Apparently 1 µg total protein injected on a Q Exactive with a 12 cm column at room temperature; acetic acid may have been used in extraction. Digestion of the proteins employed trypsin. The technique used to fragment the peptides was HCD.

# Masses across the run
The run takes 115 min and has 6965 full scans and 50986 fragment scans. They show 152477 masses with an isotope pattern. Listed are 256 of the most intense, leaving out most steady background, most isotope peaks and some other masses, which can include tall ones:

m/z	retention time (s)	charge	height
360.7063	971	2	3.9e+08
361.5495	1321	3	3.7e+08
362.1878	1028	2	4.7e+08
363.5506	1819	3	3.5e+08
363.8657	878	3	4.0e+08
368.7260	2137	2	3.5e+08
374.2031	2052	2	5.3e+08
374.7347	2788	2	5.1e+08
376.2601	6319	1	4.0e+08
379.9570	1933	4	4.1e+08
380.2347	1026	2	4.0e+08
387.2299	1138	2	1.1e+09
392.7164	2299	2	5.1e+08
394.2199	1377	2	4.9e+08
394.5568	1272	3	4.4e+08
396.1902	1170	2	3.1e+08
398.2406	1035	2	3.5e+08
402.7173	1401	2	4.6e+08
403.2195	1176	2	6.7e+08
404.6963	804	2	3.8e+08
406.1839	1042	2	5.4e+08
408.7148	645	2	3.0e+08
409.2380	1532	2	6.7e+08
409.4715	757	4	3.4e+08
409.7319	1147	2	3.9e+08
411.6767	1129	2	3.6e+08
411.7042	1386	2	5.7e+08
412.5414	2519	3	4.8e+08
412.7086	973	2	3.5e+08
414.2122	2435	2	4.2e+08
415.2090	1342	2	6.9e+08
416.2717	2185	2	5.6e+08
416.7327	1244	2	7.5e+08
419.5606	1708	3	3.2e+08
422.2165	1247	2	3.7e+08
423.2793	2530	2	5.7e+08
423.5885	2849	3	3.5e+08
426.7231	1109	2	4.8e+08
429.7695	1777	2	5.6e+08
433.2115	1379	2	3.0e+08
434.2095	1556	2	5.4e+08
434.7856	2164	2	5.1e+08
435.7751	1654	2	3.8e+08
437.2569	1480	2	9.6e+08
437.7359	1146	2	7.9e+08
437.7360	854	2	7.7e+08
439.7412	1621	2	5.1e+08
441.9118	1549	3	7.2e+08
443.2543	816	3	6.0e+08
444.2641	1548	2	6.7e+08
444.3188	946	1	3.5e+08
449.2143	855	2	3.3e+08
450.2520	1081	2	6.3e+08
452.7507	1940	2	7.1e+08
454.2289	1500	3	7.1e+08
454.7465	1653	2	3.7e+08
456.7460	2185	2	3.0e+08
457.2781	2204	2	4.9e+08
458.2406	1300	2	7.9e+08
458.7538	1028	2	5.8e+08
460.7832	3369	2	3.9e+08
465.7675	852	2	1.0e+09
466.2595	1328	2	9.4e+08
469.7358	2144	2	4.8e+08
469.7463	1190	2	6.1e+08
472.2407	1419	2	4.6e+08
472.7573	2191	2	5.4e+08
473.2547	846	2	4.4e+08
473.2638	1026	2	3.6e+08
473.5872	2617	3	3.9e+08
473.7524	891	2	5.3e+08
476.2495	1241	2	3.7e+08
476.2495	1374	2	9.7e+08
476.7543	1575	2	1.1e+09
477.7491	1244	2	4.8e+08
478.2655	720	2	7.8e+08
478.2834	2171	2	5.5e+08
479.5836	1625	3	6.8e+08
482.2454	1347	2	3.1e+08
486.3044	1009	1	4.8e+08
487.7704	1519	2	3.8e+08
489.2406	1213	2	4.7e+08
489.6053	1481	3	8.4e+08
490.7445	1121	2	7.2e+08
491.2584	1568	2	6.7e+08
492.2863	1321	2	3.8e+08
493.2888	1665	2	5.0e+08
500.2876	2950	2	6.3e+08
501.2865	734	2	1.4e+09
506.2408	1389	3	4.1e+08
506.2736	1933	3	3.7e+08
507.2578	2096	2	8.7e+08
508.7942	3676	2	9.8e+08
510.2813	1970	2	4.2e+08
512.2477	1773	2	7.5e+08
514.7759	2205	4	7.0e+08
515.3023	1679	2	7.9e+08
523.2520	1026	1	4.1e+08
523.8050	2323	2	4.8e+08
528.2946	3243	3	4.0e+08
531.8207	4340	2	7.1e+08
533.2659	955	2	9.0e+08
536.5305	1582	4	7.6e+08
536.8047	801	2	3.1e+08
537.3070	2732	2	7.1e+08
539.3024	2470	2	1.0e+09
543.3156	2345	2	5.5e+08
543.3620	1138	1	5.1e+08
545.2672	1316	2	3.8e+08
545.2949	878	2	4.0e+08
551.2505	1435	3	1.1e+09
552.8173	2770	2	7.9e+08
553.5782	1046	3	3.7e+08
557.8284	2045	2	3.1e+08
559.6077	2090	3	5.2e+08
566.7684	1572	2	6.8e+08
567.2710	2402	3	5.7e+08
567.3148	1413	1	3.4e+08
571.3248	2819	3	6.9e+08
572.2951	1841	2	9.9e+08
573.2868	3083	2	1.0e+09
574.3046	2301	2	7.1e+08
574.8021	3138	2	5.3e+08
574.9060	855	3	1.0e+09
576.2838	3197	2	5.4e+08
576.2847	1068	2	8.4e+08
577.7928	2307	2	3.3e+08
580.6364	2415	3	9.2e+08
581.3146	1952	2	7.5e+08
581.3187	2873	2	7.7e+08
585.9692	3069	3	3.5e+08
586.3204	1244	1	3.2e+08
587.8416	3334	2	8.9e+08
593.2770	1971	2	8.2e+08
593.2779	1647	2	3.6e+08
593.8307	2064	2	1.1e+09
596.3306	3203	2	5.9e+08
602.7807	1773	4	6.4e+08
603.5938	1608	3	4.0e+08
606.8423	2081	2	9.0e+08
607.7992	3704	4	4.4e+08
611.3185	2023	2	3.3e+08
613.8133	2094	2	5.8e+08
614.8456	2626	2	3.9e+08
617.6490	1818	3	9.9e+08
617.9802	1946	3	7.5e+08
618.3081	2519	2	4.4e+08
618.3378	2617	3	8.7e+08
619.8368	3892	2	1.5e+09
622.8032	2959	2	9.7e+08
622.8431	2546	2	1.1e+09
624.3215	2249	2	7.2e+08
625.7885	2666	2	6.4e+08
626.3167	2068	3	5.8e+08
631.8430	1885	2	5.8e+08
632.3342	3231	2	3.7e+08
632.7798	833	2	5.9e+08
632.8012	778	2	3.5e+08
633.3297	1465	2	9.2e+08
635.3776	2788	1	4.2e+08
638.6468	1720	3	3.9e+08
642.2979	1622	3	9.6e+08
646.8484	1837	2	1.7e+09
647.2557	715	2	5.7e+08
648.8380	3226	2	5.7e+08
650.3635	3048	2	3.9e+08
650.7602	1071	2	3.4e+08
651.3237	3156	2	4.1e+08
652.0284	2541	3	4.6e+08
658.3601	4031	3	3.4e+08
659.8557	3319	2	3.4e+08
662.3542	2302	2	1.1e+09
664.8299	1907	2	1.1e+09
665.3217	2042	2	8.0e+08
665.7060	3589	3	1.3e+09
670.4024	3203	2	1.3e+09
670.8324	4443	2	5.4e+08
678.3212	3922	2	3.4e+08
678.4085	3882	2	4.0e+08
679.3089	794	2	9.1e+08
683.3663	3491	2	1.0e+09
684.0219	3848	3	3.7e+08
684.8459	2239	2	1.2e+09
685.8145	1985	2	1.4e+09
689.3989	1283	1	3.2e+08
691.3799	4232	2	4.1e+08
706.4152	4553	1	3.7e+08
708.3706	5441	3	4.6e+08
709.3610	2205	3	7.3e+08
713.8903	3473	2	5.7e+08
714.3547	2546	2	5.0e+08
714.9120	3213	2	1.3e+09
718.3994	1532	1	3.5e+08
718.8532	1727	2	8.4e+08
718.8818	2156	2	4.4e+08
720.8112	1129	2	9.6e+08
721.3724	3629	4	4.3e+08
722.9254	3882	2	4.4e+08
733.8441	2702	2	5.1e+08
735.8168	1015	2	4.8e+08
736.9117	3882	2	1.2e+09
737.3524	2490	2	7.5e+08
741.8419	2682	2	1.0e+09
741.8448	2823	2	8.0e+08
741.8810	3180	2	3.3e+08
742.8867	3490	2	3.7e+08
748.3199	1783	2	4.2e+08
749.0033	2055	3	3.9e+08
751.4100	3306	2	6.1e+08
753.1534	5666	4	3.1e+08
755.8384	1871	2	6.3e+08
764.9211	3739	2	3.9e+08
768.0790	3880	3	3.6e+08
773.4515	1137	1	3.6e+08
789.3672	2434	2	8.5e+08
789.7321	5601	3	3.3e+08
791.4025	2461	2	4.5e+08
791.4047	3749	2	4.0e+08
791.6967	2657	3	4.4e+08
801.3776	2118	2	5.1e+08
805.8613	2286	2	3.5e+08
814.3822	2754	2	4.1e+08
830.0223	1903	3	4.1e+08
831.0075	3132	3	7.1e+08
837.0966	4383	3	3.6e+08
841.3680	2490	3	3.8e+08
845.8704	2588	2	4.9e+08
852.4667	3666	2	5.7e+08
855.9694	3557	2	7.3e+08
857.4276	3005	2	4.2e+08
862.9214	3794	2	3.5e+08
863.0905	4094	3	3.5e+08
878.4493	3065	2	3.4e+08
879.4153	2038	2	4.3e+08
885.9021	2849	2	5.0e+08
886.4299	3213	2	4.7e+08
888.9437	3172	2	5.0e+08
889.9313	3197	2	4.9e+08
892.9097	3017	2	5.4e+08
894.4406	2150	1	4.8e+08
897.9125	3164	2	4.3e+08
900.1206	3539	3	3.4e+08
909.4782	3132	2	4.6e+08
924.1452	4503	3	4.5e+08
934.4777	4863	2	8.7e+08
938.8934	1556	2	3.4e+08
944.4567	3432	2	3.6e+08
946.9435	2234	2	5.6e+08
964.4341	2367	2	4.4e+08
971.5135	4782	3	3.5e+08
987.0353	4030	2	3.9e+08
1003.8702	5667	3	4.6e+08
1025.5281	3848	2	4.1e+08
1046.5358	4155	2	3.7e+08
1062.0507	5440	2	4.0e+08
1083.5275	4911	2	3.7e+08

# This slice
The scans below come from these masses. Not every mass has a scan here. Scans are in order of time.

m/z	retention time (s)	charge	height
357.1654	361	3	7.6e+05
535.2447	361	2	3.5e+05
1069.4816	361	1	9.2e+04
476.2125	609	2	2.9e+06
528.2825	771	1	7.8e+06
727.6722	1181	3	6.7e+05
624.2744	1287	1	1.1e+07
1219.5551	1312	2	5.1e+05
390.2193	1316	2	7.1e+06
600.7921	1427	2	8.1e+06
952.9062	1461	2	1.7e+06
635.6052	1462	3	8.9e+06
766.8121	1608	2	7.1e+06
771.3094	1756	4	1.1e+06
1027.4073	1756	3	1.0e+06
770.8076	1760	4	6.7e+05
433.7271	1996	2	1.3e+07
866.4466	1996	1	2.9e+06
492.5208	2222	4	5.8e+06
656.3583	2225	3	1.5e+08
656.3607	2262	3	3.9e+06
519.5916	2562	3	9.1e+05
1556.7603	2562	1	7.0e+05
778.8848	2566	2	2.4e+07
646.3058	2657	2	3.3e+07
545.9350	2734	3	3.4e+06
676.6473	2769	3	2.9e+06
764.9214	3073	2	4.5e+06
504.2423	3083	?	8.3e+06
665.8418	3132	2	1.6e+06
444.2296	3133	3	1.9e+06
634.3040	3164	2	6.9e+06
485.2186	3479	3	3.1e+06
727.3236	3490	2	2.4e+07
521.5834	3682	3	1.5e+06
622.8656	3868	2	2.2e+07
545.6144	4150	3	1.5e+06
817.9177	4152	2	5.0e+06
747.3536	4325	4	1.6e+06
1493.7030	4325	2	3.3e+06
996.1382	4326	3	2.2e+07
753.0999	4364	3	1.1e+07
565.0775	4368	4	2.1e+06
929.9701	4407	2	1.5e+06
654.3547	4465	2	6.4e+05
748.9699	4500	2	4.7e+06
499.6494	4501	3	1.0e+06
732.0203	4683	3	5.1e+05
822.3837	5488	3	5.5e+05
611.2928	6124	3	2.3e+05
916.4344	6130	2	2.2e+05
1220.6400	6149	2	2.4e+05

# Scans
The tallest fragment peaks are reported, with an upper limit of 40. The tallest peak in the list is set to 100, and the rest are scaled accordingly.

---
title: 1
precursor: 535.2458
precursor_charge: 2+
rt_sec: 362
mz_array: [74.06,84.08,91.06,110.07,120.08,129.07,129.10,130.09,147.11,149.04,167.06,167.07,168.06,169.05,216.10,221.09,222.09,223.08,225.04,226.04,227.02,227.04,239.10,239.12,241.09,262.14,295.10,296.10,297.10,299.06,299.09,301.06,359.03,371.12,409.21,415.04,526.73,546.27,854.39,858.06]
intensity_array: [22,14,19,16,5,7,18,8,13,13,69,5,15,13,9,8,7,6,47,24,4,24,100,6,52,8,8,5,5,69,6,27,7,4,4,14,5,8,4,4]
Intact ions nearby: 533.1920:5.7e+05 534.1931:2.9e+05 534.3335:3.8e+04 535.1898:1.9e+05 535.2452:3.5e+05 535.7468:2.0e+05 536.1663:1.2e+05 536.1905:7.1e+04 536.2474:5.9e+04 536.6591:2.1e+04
Best hit: TNGNHHFDK [90%]
Assignments:
ion	m/z
y1	147.11
y2	262.14
y3	409.21
y4	546.27
y7	854.39
b2	216.10
y1-H2O	129.10
y1-NH3	130.09
a1	74.06
parent-NH3++	526.73
K-NH3 immonium	84.08
H immonium	110.07
F immonium	120.08

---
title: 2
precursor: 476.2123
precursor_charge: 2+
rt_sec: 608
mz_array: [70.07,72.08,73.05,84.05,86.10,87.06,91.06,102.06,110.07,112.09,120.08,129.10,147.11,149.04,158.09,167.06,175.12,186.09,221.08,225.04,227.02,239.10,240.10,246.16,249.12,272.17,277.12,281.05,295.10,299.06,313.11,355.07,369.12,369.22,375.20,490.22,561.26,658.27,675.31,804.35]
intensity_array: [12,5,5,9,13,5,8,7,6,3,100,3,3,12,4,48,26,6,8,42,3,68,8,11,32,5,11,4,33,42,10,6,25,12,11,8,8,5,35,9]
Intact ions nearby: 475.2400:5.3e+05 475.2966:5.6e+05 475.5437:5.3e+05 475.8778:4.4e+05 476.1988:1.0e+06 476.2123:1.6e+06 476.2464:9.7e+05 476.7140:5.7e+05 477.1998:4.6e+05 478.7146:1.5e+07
Best hit: FENADEAR [99%]
Assignments:
ion	m/z
y1	175.12
y2	246.16
y3	375.20
y4	490.22
y5	561.26
y6	675.31
y7	804.35
b2	277.12
y1-NH3	158.09
y6-NH3	658.27
a2	249.12
E-H2O immonium	84.05
N immonium	87.06
E immonium	102.06
R-NH3 immonium	112.09
F immonium	120.08

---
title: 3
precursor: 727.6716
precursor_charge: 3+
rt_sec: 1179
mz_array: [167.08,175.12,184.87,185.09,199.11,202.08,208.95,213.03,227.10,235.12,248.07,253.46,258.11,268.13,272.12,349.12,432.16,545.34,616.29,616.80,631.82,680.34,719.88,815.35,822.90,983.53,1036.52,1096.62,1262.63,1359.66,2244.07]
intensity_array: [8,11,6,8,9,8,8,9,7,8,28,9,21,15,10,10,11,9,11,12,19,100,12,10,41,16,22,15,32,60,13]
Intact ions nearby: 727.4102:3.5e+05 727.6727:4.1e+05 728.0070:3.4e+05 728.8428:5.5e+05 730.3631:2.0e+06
Best hit: SC(cam)TTSPSTPPESTTSDELRK [90%]
Assignments:
ion	m/z
y4	545.34
y9	1036.52
y11	1262.63
y11++	631.82
y12	1359.66
y12++	680.34
y15++	822.90
b2	248.07
b3	349.12
b4-H2O	432.16
int. SP-H2O	167.08
int. SP	185.09
int. TP	199.11
int. PE	227.10
int. SPS	272.12

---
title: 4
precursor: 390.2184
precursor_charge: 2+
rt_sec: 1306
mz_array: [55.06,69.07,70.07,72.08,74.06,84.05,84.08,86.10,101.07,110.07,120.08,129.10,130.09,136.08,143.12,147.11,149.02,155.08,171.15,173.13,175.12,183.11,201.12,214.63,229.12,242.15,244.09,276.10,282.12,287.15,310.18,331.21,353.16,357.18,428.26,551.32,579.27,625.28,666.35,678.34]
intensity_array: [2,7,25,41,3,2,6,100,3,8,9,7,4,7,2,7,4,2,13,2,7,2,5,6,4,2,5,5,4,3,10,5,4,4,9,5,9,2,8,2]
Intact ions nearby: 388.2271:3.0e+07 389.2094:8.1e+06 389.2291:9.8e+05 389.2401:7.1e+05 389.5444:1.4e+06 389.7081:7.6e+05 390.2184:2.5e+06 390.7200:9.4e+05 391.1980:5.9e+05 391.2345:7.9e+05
Best hit: IDAGLYK [98%]
Assignments:
ion	m/z
y1	147.11
y2	310.18
y5	551.32
y6	666.35
b2	229.12
b4	357.18
y1-H2O	129.10
y1-NH3	130.09
a2	201.12
int. AGL	242.15
int. DAG	244.09
K-NH3 immonium	84.08
L/I immonium	86.10
Y immonium	136.08
Likely interfering peptide: SGHAVGDIPGVR (3+, m/z 388.88): y1 175.12, b3 282.12, y3 331.21, b4 353.16, y4 428.26

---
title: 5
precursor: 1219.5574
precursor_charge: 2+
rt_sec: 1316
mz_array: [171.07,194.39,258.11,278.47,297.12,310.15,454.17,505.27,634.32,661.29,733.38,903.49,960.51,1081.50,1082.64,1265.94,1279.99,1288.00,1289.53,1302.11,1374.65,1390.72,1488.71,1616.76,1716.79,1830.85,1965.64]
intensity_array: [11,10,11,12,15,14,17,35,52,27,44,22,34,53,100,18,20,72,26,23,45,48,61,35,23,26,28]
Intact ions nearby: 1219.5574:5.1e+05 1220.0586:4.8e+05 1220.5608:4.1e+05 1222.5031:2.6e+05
Best hit: ASSSTSSDVQNGGGENGGIVETQTR [90%]
Assignments:
ion	m/z
y4	505.27
y5	634.32
y6	733.38
y8	903.49
y9	960.51
y14	1374.65
y15	1488.71
y16	1616.76
y18	1830.85

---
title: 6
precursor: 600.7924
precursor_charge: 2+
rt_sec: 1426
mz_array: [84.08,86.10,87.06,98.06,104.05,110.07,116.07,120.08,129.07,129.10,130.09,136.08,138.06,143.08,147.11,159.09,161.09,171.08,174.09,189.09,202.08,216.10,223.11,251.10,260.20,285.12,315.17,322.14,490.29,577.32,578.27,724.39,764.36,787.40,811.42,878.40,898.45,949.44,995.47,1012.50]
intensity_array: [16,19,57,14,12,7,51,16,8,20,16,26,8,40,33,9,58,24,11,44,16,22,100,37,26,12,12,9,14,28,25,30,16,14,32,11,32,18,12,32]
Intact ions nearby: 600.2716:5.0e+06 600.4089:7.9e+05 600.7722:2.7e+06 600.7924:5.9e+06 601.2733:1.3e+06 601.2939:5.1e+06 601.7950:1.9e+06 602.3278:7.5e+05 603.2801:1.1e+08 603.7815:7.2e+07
Best hit: STNSSFSTELK [99%]
Assignments:
ion	m/z
y1	147.11
y2	260.20
y4	490.29
y5	577.32
y6	724.39
y7	811.42
y8	898.45
y9	1012.50
b2	189.09
y1-H2O	129.10
y1-NH3	130.09
y9-NH3	995.47
b2-H2O	171.08
b3-H2O	285.12
a2	161.09
int. NS-CO	174.09
int. NS	202.08
int. TN	216.10
K-NH3 immonium	84.08
L/I immonium	86.10
N immonium	87.06
F immonium	120.08
Likely interfering peptide: SYANWGSSAEK (2+, m/z 600.27): b2 251.10, b3 322.14, y7 764.36, y8 878.40, y9 949.44

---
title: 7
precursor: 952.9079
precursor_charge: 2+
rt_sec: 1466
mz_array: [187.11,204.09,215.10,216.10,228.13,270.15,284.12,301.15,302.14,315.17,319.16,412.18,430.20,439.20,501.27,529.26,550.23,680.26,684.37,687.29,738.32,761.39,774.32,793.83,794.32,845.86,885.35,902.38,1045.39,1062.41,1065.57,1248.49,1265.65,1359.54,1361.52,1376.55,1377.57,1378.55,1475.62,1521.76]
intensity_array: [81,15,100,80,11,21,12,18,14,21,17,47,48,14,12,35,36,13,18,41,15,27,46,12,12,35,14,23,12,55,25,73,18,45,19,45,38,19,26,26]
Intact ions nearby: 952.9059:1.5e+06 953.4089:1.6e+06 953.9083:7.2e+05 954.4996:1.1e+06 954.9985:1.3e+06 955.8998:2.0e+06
Best hit: DVSQVQWC(cam)QSHC(cam)QDK [99%]
Assignments:
ion	m/z
y4	550.23
y5	687.29
y6	774.32
y7	902.38
y8	1062.41
y9	1248.49
y10	1376.55
y11	1475.62
y11++	738.32
y13++	845.86
b2	215.10
b3	302.14
b4	430.20
b5	529.26
y7-NH3	885.35
y8-NH3	1045.39
y10-NH3++	680.26
y12-NH3++	793.83
b3-H2O	284.12
b4-H2O	412.18
a2	187.11
a5	501.27
int. SQ	216.10
int. QV	228.13
int. VSQ	315.17

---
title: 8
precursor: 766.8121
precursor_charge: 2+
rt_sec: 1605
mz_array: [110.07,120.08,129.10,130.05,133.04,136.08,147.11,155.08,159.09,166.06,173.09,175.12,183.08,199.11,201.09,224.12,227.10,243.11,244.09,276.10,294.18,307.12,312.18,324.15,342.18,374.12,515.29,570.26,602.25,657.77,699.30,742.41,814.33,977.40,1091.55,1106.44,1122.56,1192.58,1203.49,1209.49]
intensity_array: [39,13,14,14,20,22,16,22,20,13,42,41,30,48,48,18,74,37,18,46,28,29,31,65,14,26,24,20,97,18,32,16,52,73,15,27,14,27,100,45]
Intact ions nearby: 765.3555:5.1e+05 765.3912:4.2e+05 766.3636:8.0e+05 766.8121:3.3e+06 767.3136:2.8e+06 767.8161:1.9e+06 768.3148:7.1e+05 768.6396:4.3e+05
Best hit: EAEPEYDEEEHR [99%]
Assignments:
ion	m/z
y1	175.12
y2	312.18
y4	570.26
y5	699.30
y6	814.33
y7	977.40
y8	1106.44
y9	1203.49
y9++	602.25
b2	201.09
y10-H2O++	657.77
b2-H2O	183.08
a2	173.09
int. EP-CO	199.11
int. EP	227.10
int. DEE	374.12
H immonium	110.07
Y immonium	136.08

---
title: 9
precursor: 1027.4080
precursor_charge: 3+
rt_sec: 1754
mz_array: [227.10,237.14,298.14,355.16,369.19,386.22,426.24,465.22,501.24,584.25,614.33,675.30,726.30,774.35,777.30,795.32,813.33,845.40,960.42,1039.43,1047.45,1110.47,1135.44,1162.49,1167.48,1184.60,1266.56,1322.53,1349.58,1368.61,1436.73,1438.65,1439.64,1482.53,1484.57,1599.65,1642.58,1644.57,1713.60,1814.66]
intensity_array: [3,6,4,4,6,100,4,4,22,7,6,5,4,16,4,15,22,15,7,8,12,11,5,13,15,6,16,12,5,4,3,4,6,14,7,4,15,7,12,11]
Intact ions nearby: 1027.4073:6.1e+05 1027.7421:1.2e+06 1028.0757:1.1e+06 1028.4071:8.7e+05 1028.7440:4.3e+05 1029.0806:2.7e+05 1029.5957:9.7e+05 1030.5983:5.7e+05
Best hit: VHNNC(cam)TSPEAGVTAC(cam)C(cam)C(cam)DSDAC(cam)LDPNR [99%]
Assignments:
ion	m/z
y3	386.22
y4	501.24
y5	614.33
y6	774.35
y7	845.40
y8	960.42
y9	1047.45
y10	1162.49
y11	1322.53
y12	1482.53
y13	1642.58
y14	1713.60
y15	1814.66
b2	237.14
b4	465.22
b6	726.30
b7	813.33
b9	1039.43
b10	1110.47
b11	1167.48
b11++	584.25
b12	1266.56
b14	1438.65
y3-NH3	369.19
b7-H2O	795.32
b13-H2O	1349.58
b13-H2O++	675.30
int. PE	227.10
int. PEA	298.14
int. PEAG	355.16

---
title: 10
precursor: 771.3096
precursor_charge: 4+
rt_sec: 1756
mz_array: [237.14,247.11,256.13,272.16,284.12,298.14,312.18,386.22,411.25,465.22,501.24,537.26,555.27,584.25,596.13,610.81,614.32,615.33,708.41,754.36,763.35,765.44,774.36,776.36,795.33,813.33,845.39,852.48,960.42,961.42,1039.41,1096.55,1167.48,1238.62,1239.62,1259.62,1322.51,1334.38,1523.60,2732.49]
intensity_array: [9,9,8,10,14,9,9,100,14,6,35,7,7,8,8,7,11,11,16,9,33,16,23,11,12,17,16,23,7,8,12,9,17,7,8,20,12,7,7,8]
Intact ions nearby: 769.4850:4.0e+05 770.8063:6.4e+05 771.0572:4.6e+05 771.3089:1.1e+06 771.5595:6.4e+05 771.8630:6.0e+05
Best hit: VHNNC(cam)TSPEAGVTAC(cam)C(cam)C(cam)DSDAC(cam)LDPNR selected as M+2 [90%]
Assignments:
ion	m/z
y3	386.22
y4	501.24
y5	614.32
y6	774.36
y7	845.39
y8	960.42
y11	1322.51
b2	237.14
b4	465.22
b7	813.33
b9	1039.41
b11	1167.48
b11++	584.25
b7-H2O	795.33
int. VTA	272.16
int. PEA	298.14
int. PEAGVT	555.27
int. C(cam)C(cam)C(cam)D	596.13
y5 isotope	615.33
y8 isotope	961.42

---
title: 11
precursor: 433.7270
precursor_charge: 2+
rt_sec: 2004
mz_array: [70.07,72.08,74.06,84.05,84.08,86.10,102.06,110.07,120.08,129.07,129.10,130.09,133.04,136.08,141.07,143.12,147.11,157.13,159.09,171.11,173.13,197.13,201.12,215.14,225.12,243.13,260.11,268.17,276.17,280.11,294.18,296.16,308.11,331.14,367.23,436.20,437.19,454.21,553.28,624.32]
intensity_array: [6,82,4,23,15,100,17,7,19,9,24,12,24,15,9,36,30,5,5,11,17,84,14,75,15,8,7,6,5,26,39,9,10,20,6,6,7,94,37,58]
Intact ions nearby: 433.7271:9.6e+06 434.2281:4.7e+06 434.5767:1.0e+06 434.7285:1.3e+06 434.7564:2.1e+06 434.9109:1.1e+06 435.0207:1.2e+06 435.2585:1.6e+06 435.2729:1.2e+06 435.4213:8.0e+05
Best hit: ELAVC(cam)FK [99%]
Assignments:
ion	m/z
y1	147.11
y2	294.18
y3	454.21
y4	553.28
y5	624.32
b2	243.13
y1-H2O	129.10
y1-NH3	130.09
y2-H2O	276.17
y3-H2O	436.20
y3-NH3	437.19
b2-H2O	225.12
b3-H2O	296.16
a1	102.06
a2	215.14
int. AV-CO	143.12
int. AV	171.11
int. VC(cam)	260.11
int. C(cam)F-CO	280.11
int. C(cam)F	308.11
int. AVC(cam)	331.14
V immonium	72.08
E-H2O immonium	84.05
K-NH3 immonium	84.08
L/I immonium	86.10
F immonium	120.08
C(cam) immonium	133.04

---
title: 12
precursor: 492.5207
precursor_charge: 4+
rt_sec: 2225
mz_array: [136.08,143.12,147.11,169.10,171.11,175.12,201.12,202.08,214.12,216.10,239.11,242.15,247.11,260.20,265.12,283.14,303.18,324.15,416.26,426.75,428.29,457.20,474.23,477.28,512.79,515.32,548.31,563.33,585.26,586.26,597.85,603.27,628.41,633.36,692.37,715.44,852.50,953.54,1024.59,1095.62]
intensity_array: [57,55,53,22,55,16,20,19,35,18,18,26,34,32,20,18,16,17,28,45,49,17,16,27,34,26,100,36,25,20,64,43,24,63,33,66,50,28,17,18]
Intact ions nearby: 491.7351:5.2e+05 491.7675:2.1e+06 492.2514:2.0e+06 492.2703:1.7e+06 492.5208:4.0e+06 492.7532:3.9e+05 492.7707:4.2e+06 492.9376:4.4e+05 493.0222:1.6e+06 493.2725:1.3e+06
Best hit: VNSSSQVAVAATHSLSPALK [99%]
Assignments:
ion	m/z
y1	147.11
y2	260.20
y4	428.29
y5	515.32
y6	628.41
y7	715.44
y8	852.50
y8++	426.75
y9	953.54
y9++	477.28
y10	1024.59
y10++	512.79
y11	1095.62
y11++	548.31
y12++	597.85
y13++	633.36
b2	214.12
b6	603.27
b3-H2O	283.14
b5-H2O	457.20
b6-H2O	585.26
int. VA-CO	143.12
int. PA	169.10
int. VA	171.11
int. SL	201.12
int. NS	202.08
int. SQ	216.10
int. TH	239.11
int. AVA	242.15

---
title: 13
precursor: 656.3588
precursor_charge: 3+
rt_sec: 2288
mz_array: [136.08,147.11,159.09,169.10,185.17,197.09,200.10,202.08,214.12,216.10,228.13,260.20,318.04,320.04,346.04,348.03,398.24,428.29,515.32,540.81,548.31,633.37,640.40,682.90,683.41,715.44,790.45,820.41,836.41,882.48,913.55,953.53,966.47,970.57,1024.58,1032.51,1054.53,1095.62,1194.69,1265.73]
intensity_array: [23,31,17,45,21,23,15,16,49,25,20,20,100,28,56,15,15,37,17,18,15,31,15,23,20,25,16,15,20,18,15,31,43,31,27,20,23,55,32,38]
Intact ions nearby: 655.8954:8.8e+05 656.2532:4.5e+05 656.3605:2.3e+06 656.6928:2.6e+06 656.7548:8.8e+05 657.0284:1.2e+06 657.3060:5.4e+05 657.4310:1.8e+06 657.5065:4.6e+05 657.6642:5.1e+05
Same neutral mass as scan 12, in a different charge state. Shared peaks include that scan's y2, y4, y5, y7, y10, y11, y11++ and y13++.
Best hit: VNSSSQVAVAATHSLSPALK [99%]
Assignments:
ion	m/z
y1	147.11
y2	260.20
y4	428.29
y5	515.32
y7	715.44
y10	1024.58
y11	1095.62
y11++	548.31
y12	1194.69
y13	1265.73
y13++	633.37
y14++	682.90
y16++	790.45
b2	214.12
b2-NH3	197.09
int. PA	169.10
int. NS	202.08
int. SQ	216.10
int. QV	228.13
int. QVAV	398.24

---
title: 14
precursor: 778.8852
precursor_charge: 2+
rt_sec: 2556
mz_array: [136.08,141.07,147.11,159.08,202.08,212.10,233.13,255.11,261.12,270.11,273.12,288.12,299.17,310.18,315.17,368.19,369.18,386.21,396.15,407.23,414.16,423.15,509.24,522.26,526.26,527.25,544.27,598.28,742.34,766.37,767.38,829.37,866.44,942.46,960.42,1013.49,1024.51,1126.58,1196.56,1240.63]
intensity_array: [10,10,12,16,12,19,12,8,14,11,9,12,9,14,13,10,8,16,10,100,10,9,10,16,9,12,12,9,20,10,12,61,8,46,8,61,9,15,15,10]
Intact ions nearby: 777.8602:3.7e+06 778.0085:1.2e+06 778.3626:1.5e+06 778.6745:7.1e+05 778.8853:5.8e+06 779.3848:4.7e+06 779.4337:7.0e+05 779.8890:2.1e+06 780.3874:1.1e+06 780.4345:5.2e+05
Best hit: ASASNLAISGYDPYK [99%]
Assignments:
ion	m/z
y1	147.11
y2	310.18
y3	407.23
y4	522.26
y6	742.34
y7	829.37
y8	942.46
y9	1013.49
y10	1126.58
y11	1240.63
b2	159.08
b6	544.27
b2-H2O	141.07
b3-H2O	212.10
b5-NH3	414.16
b6-H2O	526.26
b6-NH3	527.25
b7-NH3	598.28
int. SN	202.08
int. PY-CO	233.13
int. ASN-H2O	255.11
int. PY	261.12
int. ASN	273.12
int. NLA	299.17
int. SNL	315.17
int. SGYD	423.15
Y immonium	136.08

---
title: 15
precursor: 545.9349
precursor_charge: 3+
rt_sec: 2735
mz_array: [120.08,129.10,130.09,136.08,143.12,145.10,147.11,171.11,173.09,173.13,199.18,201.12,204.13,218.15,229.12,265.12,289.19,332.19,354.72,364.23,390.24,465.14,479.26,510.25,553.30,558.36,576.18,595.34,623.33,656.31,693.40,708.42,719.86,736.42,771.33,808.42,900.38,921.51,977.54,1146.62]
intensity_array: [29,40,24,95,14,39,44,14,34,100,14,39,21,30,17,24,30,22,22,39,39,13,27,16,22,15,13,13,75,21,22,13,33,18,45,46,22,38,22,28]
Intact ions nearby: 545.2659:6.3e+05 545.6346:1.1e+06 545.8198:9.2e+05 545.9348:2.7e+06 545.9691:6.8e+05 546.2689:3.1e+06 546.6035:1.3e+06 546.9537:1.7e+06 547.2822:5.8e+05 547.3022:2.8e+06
Best hit: LLHMAGIEDCYTAAK [99%]
Assignments:
ion	m/z
y1	147.11
y2	218.15
y3	289.19
y3++	145.10
y4	390.24
y5	553.30
y6	656.31
y7	771.33
y8	900.38
b3	364.23
b6	623.33
b7	736.42
y1-H2O	129.10
y1-NH3	130.09
y2-NH3	201.12
a2	199.18
a6	595.34
a7	708.42
int. GI-CO	143.12
int. GI	171.11
int. TA	173.09
int. YT	265.12
Y immonium	136.08

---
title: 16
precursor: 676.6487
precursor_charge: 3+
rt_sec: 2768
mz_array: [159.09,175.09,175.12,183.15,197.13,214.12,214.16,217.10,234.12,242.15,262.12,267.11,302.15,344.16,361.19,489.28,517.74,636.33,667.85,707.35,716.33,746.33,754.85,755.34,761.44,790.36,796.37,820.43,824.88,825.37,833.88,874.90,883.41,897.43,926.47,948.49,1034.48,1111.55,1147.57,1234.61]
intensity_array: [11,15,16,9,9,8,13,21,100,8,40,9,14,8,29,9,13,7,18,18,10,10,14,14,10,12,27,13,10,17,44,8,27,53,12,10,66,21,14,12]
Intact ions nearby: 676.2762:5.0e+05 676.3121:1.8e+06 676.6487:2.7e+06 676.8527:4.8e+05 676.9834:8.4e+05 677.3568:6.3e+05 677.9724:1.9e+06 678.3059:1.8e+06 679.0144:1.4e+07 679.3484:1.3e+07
Best hit: NFVSAC(cam)NSLHTC(cam)FSNIR selected as M+1 [99%]
Assignments:
ion	m/z
y1	175.12
y4	489.28
y6	796.37
y7	897.43
y8	1034.48
y8++	517.74
y9	1147.57
y10	1234.61
y12++	754.85
y13++	790.36
y14++	833.88
y15++	883.41
b2	262.12
b3	361.19
y12-NH3++	746.33
y14-H2O++	824.88
y15-NH3++	874.90
b3-NH3	344.16
a2	234.12
y14-H2O++ isotope	825.37

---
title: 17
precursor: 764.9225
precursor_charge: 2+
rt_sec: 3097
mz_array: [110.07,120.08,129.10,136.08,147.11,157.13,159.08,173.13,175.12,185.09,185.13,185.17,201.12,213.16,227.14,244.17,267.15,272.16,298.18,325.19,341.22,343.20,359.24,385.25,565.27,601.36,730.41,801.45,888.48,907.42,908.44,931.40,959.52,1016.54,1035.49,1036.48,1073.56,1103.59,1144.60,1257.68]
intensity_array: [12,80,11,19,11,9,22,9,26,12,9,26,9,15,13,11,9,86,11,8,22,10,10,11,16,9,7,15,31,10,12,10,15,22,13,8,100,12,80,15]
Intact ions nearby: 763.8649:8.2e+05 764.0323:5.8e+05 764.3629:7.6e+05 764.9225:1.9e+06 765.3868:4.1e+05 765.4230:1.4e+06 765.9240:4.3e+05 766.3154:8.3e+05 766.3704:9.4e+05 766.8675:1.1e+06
Best hit: TGLLAGGASAEIELAR [99%]
Assignments:
ion	m/z
y1	175.12
y3	359.24
y5	601.36
y6	730.41
y7	801.45
y8	888.48
y9	959.52
y10	1016.54
y11	1073.56
y12	1144.60
y13	1257.68
b2	159.08
b3	272.16
b4	385.25
a3	244.17
int. LA-CO	157.13
int. LA	185.13

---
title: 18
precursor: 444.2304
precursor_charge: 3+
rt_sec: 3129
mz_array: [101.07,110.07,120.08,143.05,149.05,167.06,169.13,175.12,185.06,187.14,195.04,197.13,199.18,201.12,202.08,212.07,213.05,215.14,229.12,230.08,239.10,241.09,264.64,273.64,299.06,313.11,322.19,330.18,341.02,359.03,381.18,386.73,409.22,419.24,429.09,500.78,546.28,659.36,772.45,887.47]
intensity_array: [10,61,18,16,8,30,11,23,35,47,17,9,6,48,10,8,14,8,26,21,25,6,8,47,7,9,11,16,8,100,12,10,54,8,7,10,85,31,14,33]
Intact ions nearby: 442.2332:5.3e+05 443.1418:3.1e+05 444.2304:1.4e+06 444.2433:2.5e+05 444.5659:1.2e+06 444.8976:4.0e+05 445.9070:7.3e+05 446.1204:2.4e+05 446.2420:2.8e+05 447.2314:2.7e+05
Best hit: DNTIDLIHSFR [99%]
Assignments:
ion	m/z
y1	175.12
y2	322.19
y3	409.22
y4	546.28
y4++	273.64
y5	659.36
y5++	330.18
y6	772.45
y6++	386.73
y7	887.47
y8++	500.78
b2	230.08
y4-H2O++	264.64
b2-H2O	212.07
b2-NH3	213.05
b3-H2O	313.11
a2	202.08
int. TI-CO	187.14
int. TI-H2O	197.13
int. ID-CO	201.12
int. TI	215.14
int. ID	229.12
H immonium	110.07
F immonium	120.08

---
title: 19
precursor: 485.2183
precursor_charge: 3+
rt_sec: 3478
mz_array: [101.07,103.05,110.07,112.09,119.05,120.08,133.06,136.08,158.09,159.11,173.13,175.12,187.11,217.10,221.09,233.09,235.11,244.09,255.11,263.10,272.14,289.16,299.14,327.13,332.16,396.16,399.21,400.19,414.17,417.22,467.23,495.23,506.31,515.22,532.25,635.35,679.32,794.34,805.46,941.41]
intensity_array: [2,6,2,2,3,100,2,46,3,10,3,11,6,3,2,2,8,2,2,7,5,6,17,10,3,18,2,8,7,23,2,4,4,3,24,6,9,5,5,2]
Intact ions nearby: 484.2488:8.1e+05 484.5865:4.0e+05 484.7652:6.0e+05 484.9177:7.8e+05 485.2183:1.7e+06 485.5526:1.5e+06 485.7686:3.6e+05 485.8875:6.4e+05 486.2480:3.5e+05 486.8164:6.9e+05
Best hit: YYSVFDFDQNR [99%]
Assignments:
ion	m/z
y1	175.12
y2	289.16
y3	417.22
y4	532.25
y5	679.32
y6	794.34
y7	941.41
b2	327.13
b3	414.17
y1-NH3	158.09
y2-NH3	272.14
y3-H2O	399.21
y3-NH3	400.19
y4-NH3	515.22
b3-H2O	396.16
b4-H2O	495.23
a2	299.14
int. SV-CO	159.11
int. SV	187.11
int. FD-CO	235.11
int. DQ	244.09
int. FD	263.10
Q immonium	101.07
R-NH3 immonium	112.09
F immonium	120.08
Y immonium	136.08

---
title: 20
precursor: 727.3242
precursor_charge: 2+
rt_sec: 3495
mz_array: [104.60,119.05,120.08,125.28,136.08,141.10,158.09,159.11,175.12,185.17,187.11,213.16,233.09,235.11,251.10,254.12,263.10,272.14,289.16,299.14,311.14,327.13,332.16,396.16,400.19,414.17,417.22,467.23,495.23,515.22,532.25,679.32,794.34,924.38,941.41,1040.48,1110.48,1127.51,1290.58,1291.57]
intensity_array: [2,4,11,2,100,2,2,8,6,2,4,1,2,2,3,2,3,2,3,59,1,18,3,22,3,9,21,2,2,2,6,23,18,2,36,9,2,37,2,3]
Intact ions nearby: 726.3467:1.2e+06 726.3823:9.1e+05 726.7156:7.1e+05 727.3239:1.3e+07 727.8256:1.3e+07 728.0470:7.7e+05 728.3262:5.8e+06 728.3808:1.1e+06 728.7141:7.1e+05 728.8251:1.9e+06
The same neutral mass as scan 19, at another charge and at about the same time. The peaks in common include that scan's b3, y1, y2, y3, y4, y5, y6 and y7.
Best hit: YYSVFDFDQNR [99%]
Assignments:
ion	m/z
y1	175.12
y2	289.16
y3	417.22
y4	532.25
y5	679.32
y6	794.34
y7	941.41
y8	1040.48
y9	1127.51
y10	1290.58
b2	327.13
b3	414.17
y1-NH3	158.09
y2-NH3	272.14
y3-NH3	400.19
y4-NH3	515.22
y7-NH3	924.38
y9-NH3	1110.48
b3-H2O	396.16
b4-H2O	495.23
a2	299.14
int. SV-CO	159.11
int. SV	187.11
int. YS-H2O	233.09
int. FD-CO	235.11
int. YS	251.10
int. FD	263.10
F immonium	120.08
Y immonium	136.08
y10 isotope	1291.57

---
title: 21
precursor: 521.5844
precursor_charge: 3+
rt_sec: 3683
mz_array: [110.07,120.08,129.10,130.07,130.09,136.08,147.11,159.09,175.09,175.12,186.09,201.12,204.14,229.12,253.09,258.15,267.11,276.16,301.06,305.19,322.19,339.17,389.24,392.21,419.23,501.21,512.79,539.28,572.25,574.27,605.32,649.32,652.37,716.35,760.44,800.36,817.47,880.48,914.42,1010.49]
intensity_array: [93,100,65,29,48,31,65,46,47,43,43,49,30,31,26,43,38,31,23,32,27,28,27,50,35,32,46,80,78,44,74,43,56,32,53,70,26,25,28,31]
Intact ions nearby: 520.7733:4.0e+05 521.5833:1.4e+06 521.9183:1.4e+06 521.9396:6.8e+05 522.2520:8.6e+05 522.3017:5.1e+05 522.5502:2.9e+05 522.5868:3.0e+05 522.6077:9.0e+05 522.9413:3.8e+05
Best hit: MANVHDFVMELEK [99%]
Assignments:
ion	m/z
y1	147.11
y2	276.16
y3	389.24
y5	649.32
y8	1010.49
y9++	574.27
y12++	716.35
b8	914.42
y1-H2O	129.10
y1-NH3	130.09
y2-H2O	258.15
y2-NH3++	130.07
a2	175.09
H immonium	110.07
F immonium	120.08
Likely interfering peptide: HEAYAIDILFSTGK (3+, m/z 522.27): y2 204.14, b2 267.11, y3 305.19, y4 392.21, b4 501.21, y5 539.28, b5 572.25, y6 652.37, b7 800.36, y8 880.48

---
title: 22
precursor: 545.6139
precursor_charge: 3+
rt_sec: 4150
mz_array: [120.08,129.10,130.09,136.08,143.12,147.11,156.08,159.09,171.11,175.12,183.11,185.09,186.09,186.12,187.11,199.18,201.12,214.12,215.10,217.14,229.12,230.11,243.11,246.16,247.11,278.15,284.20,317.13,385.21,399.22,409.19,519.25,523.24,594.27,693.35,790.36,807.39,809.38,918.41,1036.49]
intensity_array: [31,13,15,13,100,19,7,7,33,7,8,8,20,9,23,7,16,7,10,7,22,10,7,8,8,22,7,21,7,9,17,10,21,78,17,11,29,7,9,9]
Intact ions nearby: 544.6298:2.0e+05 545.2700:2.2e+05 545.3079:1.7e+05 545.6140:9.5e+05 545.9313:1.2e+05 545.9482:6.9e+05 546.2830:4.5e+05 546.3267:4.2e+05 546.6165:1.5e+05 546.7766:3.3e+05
Best hit: GLLDVTTQNVANMMK [99%]
Assignments:
ion	m/z
y1	147.11
y2	278.15
y3	409.19
y4	523.24
y5	594.27
y6	693.35
y7	807.39
y9	1036.49
b2	171.11
b3	284.20
b4	399.22
y1-H2O	129.10
y1-NH3	130.09
y7-NH3	790.36
y8-NH3	918.41
a2	143.12
int. VT-H2O	183.11
int. AN	186.09
int. NV-CO	186.12
int. DV-CO	187.11
int. VT	201.12
int. NV	214.12
int. DV	215.10
int. LD	229.12
int. TQ	230.11
int. QN	243.11
int. ANM	317.13

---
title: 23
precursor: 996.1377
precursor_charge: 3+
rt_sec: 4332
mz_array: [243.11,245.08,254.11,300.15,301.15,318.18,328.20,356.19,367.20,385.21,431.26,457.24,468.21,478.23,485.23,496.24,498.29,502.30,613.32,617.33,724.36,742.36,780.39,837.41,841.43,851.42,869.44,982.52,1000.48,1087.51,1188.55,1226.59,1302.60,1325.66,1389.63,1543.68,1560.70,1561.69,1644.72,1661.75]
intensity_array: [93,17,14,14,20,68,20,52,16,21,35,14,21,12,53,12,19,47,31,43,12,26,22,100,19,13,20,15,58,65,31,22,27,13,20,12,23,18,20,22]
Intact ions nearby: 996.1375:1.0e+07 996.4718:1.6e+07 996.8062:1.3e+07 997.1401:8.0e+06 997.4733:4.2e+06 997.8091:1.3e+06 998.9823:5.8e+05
Best hit: NAGLEPSSIIDEVTGNSNTSYGYDALNGK [99%]
Assignments:
ion	m/z
y3	318.18
y4	431.26
y5	502.30
y6	617.33
y7	780.39
y8	837.41
y9	1000.48
y10	1087.51
y11	1188.55
y12	1302.60
y13	1389.63
y15	1560.70
y16	1661.75
b3	243.11
b4	356.19
b5	485.23
b9	869.44
b10	982.52
b12	1226.59
b13	1325.66
y3-NH3	301.15
y15-NH3	1543.68
y16-NH3	1644.72
b5-NH3	468.21
b9-H2O	851.42
a4	328.20
a5	457.24
int. DE	245.08
int. GLE	300.15
int. PSSI	385.21
int. PSSII	498.29
int. PSSIID	613.32

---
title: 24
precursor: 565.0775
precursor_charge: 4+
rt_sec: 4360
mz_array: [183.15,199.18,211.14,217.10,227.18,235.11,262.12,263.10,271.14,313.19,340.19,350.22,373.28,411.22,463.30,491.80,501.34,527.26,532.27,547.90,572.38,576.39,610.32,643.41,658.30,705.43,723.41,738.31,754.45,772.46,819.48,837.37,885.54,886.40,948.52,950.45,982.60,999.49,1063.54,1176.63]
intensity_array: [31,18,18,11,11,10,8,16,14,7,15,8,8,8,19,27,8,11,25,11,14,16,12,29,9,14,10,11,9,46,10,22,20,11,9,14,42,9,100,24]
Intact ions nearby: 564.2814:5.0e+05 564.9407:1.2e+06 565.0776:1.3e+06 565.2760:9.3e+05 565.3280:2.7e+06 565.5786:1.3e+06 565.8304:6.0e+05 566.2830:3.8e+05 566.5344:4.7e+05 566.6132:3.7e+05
Best hit: ILVHIENEDIVPLEAAQLLK [99%]
Assignments:
ion	m/z
y3	373.28
y4	501.34
y5	572.38
y6	643.41
y7	772.46
y8	885.54
y9	982.60
y9++	491.80
b2	227.18
b4	463.30
b5	576.39
b6	705.43
b7	819.48
b8	948.52
b9	1063.54
b9++	532.27
b10	1176.63
y7-H2O	754.45
a2	199.18
int. PL-CO	183.15
int. PL	211.14
int. AAQ	271.14
int. AQL	313.19
int. PLE	340.19
int. LVH	350.22
int. PLEA	411.22
int. PLEAAQ	610.32

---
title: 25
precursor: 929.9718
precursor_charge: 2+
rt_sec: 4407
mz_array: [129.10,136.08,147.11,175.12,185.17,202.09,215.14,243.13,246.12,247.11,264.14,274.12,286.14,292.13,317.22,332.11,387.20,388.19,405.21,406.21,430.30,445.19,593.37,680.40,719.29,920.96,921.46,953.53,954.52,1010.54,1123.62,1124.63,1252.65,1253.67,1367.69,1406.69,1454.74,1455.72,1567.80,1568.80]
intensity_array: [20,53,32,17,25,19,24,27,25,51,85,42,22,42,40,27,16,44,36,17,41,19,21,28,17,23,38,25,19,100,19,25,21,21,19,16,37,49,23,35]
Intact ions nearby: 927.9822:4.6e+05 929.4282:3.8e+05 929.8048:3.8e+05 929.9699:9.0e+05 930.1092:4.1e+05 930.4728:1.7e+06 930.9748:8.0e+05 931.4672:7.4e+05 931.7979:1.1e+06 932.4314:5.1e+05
Best hit: QYLSDELGC(cam)LSYLGLK [99%]
Assignments:
ion	m/z
y1	147.11
y3	317.22
y4	430.30
y5	593.37
y6	680.40
y9	1010.54
y10	1123.62
y12	1367.69
y14	1567.80
b2	292.13
b3	405.21
y1-H2O	129.10
b2-H2O	274.12
b3-H2O	387.20
b3-NH3	388.19
b6-NH3	719.29
a2	264.14
parent-H2O++	920.96
int. EL-CO	215.14
int. EL	243.13
int. SDE	332.11
int. LSDE	445.19
Y immonium	136.08
parent-H2O++ isotope	921.46
y10 isotope	1124.63
y14 isotope	1568.80

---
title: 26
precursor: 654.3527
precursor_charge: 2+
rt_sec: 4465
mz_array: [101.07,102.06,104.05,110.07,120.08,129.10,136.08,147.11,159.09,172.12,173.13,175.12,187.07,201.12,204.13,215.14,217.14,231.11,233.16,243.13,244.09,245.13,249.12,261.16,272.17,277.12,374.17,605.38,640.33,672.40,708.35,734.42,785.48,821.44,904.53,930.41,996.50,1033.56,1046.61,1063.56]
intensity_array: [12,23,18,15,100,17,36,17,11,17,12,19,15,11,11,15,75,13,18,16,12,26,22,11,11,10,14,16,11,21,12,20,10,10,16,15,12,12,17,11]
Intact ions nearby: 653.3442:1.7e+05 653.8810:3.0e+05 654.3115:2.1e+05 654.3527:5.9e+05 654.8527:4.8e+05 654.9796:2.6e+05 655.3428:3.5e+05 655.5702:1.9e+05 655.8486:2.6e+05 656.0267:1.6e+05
Best hit: MIEIIEEFVGK [99%]
Assignments:
ion	m/z
y1	147.11
y2	204.13
y6	708.35
y7	821.44
y9	1063.56
b2	245.13
b3	374.17
y1-H2O	129.10
a2	217.14
E immonium	102.06
M immonium	104.05
F immonium	120.08

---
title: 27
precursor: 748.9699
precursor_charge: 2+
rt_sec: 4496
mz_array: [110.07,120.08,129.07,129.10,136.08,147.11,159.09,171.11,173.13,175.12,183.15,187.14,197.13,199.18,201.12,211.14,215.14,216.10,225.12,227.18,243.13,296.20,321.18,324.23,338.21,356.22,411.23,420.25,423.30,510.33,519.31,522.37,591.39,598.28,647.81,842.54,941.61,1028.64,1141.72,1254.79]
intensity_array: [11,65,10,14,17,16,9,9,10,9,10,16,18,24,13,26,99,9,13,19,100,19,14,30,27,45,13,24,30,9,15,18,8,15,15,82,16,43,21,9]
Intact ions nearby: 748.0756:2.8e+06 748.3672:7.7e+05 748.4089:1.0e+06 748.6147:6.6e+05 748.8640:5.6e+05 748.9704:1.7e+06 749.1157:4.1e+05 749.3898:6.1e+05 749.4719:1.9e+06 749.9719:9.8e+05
Best hit: EILLSVPLIVVSSK [99%]
Assignments:
ion	m/z
y1	147.11
y3	321.18
y4	420.25
y5	519.31
y8	842.54
y9	941.61
y10	1028.64
y11	1141.72
b2	243.13
b3	356.22
y1-H2O	129.10
b2-H2O	225.12
b3-H2O	338.21
a2	215.14
int. LS-CO	173.13
int. PL-CO	183.15
int. VP	197.13
int. IL-CO	199.18
int. LS	201.12
int. PL	211.14
int. IL	227.18
int. PLI	324.23
int. VPLI	423.30
int. PLIVV	522.37

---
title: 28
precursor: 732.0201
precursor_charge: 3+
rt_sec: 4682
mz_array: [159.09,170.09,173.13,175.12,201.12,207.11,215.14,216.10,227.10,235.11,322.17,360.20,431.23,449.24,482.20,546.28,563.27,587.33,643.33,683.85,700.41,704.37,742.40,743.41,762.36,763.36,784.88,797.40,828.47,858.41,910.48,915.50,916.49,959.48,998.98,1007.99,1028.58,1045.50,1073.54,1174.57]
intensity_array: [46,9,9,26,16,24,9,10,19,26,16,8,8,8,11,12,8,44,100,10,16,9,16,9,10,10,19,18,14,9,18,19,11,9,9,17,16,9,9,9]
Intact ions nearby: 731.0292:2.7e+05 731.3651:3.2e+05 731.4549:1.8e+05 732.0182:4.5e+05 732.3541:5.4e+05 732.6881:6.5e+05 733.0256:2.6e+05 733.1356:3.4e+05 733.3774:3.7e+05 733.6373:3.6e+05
Best hit: SFLTWQWAESSEVPWNAR [99%]
Assignments:
ion	m/z
y1	175.12
y3	360.20
y4	546.28
y5	643.33
y5++	322.17
y6	742.40
y9	1045.50
y10	1174.57
b2	235.11
b4	449.24
b6	763.36
b4-H2O	431.23
a2	207.11
int. LT	215.14
W immonium	159.09
Likely interfering peptide: M(ox)SALHQIIYTQPEWSVLSQIGNQLR (4+, m/z 732.89): y5 587.33, y6 700.41, b7 797.40, y7 828.47, b8 910.48, y8 915.50, y9 1028.58, b9 1073.54

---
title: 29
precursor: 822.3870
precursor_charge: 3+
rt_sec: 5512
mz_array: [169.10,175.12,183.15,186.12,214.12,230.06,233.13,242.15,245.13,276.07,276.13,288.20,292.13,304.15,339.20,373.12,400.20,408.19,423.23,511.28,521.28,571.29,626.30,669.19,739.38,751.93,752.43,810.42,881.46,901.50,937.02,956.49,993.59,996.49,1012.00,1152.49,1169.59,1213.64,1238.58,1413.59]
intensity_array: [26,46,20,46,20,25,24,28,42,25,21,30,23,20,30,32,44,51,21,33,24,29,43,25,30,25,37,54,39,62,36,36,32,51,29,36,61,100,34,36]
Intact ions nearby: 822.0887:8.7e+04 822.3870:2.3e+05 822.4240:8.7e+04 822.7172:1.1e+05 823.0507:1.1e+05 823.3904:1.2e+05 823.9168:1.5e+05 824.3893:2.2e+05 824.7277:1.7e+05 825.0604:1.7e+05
Best hit: C(cam)DPAPFYLFDEIDAALDAQHR selected as M+1 [90%]
Assignments:
ion	m/z
y1	175.12
y4	511.28
y5	626.30
y6	739.38
y7	810.42
y8	881.46
y9	996.49
b2	276.07
b3	373.12
int. PFY	408.19
int. PFYL	521.28

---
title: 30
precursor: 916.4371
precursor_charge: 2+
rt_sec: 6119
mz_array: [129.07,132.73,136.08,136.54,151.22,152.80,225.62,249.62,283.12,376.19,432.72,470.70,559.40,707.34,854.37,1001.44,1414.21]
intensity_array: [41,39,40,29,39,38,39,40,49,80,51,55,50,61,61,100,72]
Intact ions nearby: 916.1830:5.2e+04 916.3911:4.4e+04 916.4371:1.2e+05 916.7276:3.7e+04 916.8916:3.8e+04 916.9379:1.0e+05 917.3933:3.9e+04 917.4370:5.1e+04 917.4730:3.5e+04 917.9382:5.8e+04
Best hit: GADFLDIVFGQFMDEK [60%]
Assignments:
ion	m/z
y7	854.37
y8	1001.44
b2	129.07

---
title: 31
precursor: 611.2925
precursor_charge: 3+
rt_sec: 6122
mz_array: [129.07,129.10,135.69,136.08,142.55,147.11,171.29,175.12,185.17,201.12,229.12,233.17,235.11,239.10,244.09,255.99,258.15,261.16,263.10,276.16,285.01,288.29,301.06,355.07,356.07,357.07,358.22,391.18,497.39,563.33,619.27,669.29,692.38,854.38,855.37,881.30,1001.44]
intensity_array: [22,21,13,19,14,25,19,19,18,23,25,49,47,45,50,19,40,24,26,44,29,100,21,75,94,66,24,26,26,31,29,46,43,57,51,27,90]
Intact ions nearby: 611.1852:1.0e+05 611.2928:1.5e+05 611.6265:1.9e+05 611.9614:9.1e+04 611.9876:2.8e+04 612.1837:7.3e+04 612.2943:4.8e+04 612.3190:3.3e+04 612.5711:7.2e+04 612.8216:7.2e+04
Best hit: GADFLDIVFGQFMDEK [99%]
Assignments:
ion	m/z
y1	147.11
y2	276.16
y3	391.18
y5	669.29
y7	854.38
y8	1001.44
b2	129.07
b3	244.09
b6	619.27
y1-H2O	129.10
y2-H2O	258.15

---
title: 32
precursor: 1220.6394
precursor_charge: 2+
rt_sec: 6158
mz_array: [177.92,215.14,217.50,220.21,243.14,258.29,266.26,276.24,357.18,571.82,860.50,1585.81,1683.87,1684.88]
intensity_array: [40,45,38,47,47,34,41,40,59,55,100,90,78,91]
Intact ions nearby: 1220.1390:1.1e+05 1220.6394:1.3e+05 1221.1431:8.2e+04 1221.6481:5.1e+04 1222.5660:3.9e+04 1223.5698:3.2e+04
Best hit: LENINTAVDDIFYAGTGMLLLR selected as M+1 [60%]
Assignments:
ion	m/z
y8	860.50
y15	1683.87
b2	243.14
b3	357.18
a2	215.14
y15 isotope	1684.88

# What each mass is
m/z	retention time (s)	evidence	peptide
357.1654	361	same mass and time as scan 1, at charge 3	TNGNHHFDK
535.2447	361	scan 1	TNGNHHFDK
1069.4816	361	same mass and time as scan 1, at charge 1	TNGNHHFDK
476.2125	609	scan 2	FENADEAR
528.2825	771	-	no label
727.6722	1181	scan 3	SC(cam)TTSPSTPPESTTSDELRK
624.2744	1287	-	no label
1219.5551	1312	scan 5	ASSSTSSDVQNGGGENGGIVETQTR
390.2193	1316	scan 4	IDAGLYK
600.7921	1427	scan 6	STNSSFSTELK
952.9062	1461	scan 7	DVSQVQWC(cam)QSHC(cam)QDK
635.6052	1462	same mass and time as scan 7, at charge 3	DVSQVQWC(cam)QSHC(cam)QDK
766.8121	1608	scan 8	EAEPEYDEEEHR
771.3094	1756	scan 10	VHNNC(cam)TSPEAGVTAC(cam)C(cam)C(cam)DSDAC(cam)LDPNR selected as M+2
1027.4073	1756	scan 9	VHNNC(cam)TSPEAGVTAC(cam)C(cam)C(cam)DSDAC(cam)LDPNR
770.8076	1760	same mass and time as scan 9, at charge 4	VHNNC(cam)TSPEAGVTAC(cam)C(cam)C(cam)DSDAC(cam)LDPNR
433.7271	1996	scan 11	ELAVC(cam)FK
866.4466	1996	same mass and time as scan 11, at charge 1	ELAVC(cam)FK
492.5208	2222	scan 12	VNSSSQVAVAATHSLSPALK
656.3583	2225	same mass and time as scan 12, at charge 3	VNSSSQVAVAATHSLSPALK
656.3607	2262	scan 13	VNSSSQVAVAATHSLSPALK
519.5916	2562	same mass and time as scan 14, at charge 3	ASASNLAISGYDPYK
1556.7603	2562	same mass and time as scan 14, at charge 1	ASASNLAISGYDPYK
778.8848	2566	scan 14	ASASNLAISGYDPYK
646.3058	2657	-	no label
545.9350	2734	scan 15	LLHMAGIEDCYTAAK
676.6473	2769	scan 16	NFVSAC(cam)NSLHTC(cam)FSNIR selected as M+1
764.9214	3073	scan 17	TGLLAGGASAEIELAR
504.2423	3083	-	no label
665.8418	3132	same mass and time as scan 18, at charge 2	DNTIDLIHSFR
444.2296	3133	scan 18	DNTIDLIHSFR
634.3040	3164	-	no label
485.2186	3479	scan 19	YYSVFDFDQNR
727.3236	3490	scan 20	YYSVFDFDQNR
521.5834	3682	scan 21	MANVHDFVMELEK
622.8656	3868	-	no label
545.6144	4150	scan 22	GLLDVTTQNVANMMK
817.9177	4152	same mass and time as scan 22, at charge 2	GLLDVTTQNVANMMK
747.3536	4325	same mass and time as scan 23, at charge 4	NAGLEPSSIIDEVTGNSNTSYGYDALNGK
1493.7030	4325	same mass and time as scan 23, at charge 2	NAGLEPSSIIDEVTGNSNTSYGYDALNGK
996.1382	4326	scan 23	NAGLEPSSIIDEVTGNSNTSYGYDALNGK
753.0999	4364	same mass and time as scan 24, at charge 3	ILVHIENEDIVPLEAAQLLK
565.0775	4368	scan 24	ILVHIENEDIVPLEAAQLLK
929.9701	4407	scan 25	QYLSDELGC(cam)LSYLGLK
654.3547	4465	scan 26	MIEIIEEFVGK
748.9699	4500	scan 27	EILLSVPLIVVSSK
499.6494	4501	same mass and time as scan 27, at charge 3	EILLSVPLIVVSSK
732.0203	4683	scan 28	SFLTWQWAESSEVPWNAR
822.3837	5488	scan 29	C(cam)DPAPFYLFDEIDAALDAQHR selected as M+1
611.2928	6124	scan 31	GADFLDIVFGQFMDEK
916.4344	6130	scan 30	GADFLDIVFGQFMDEK (uncertain)
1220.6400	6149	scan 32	LENINTAVDDIFYAGTGMLLLR selected as M+1 (uncertain)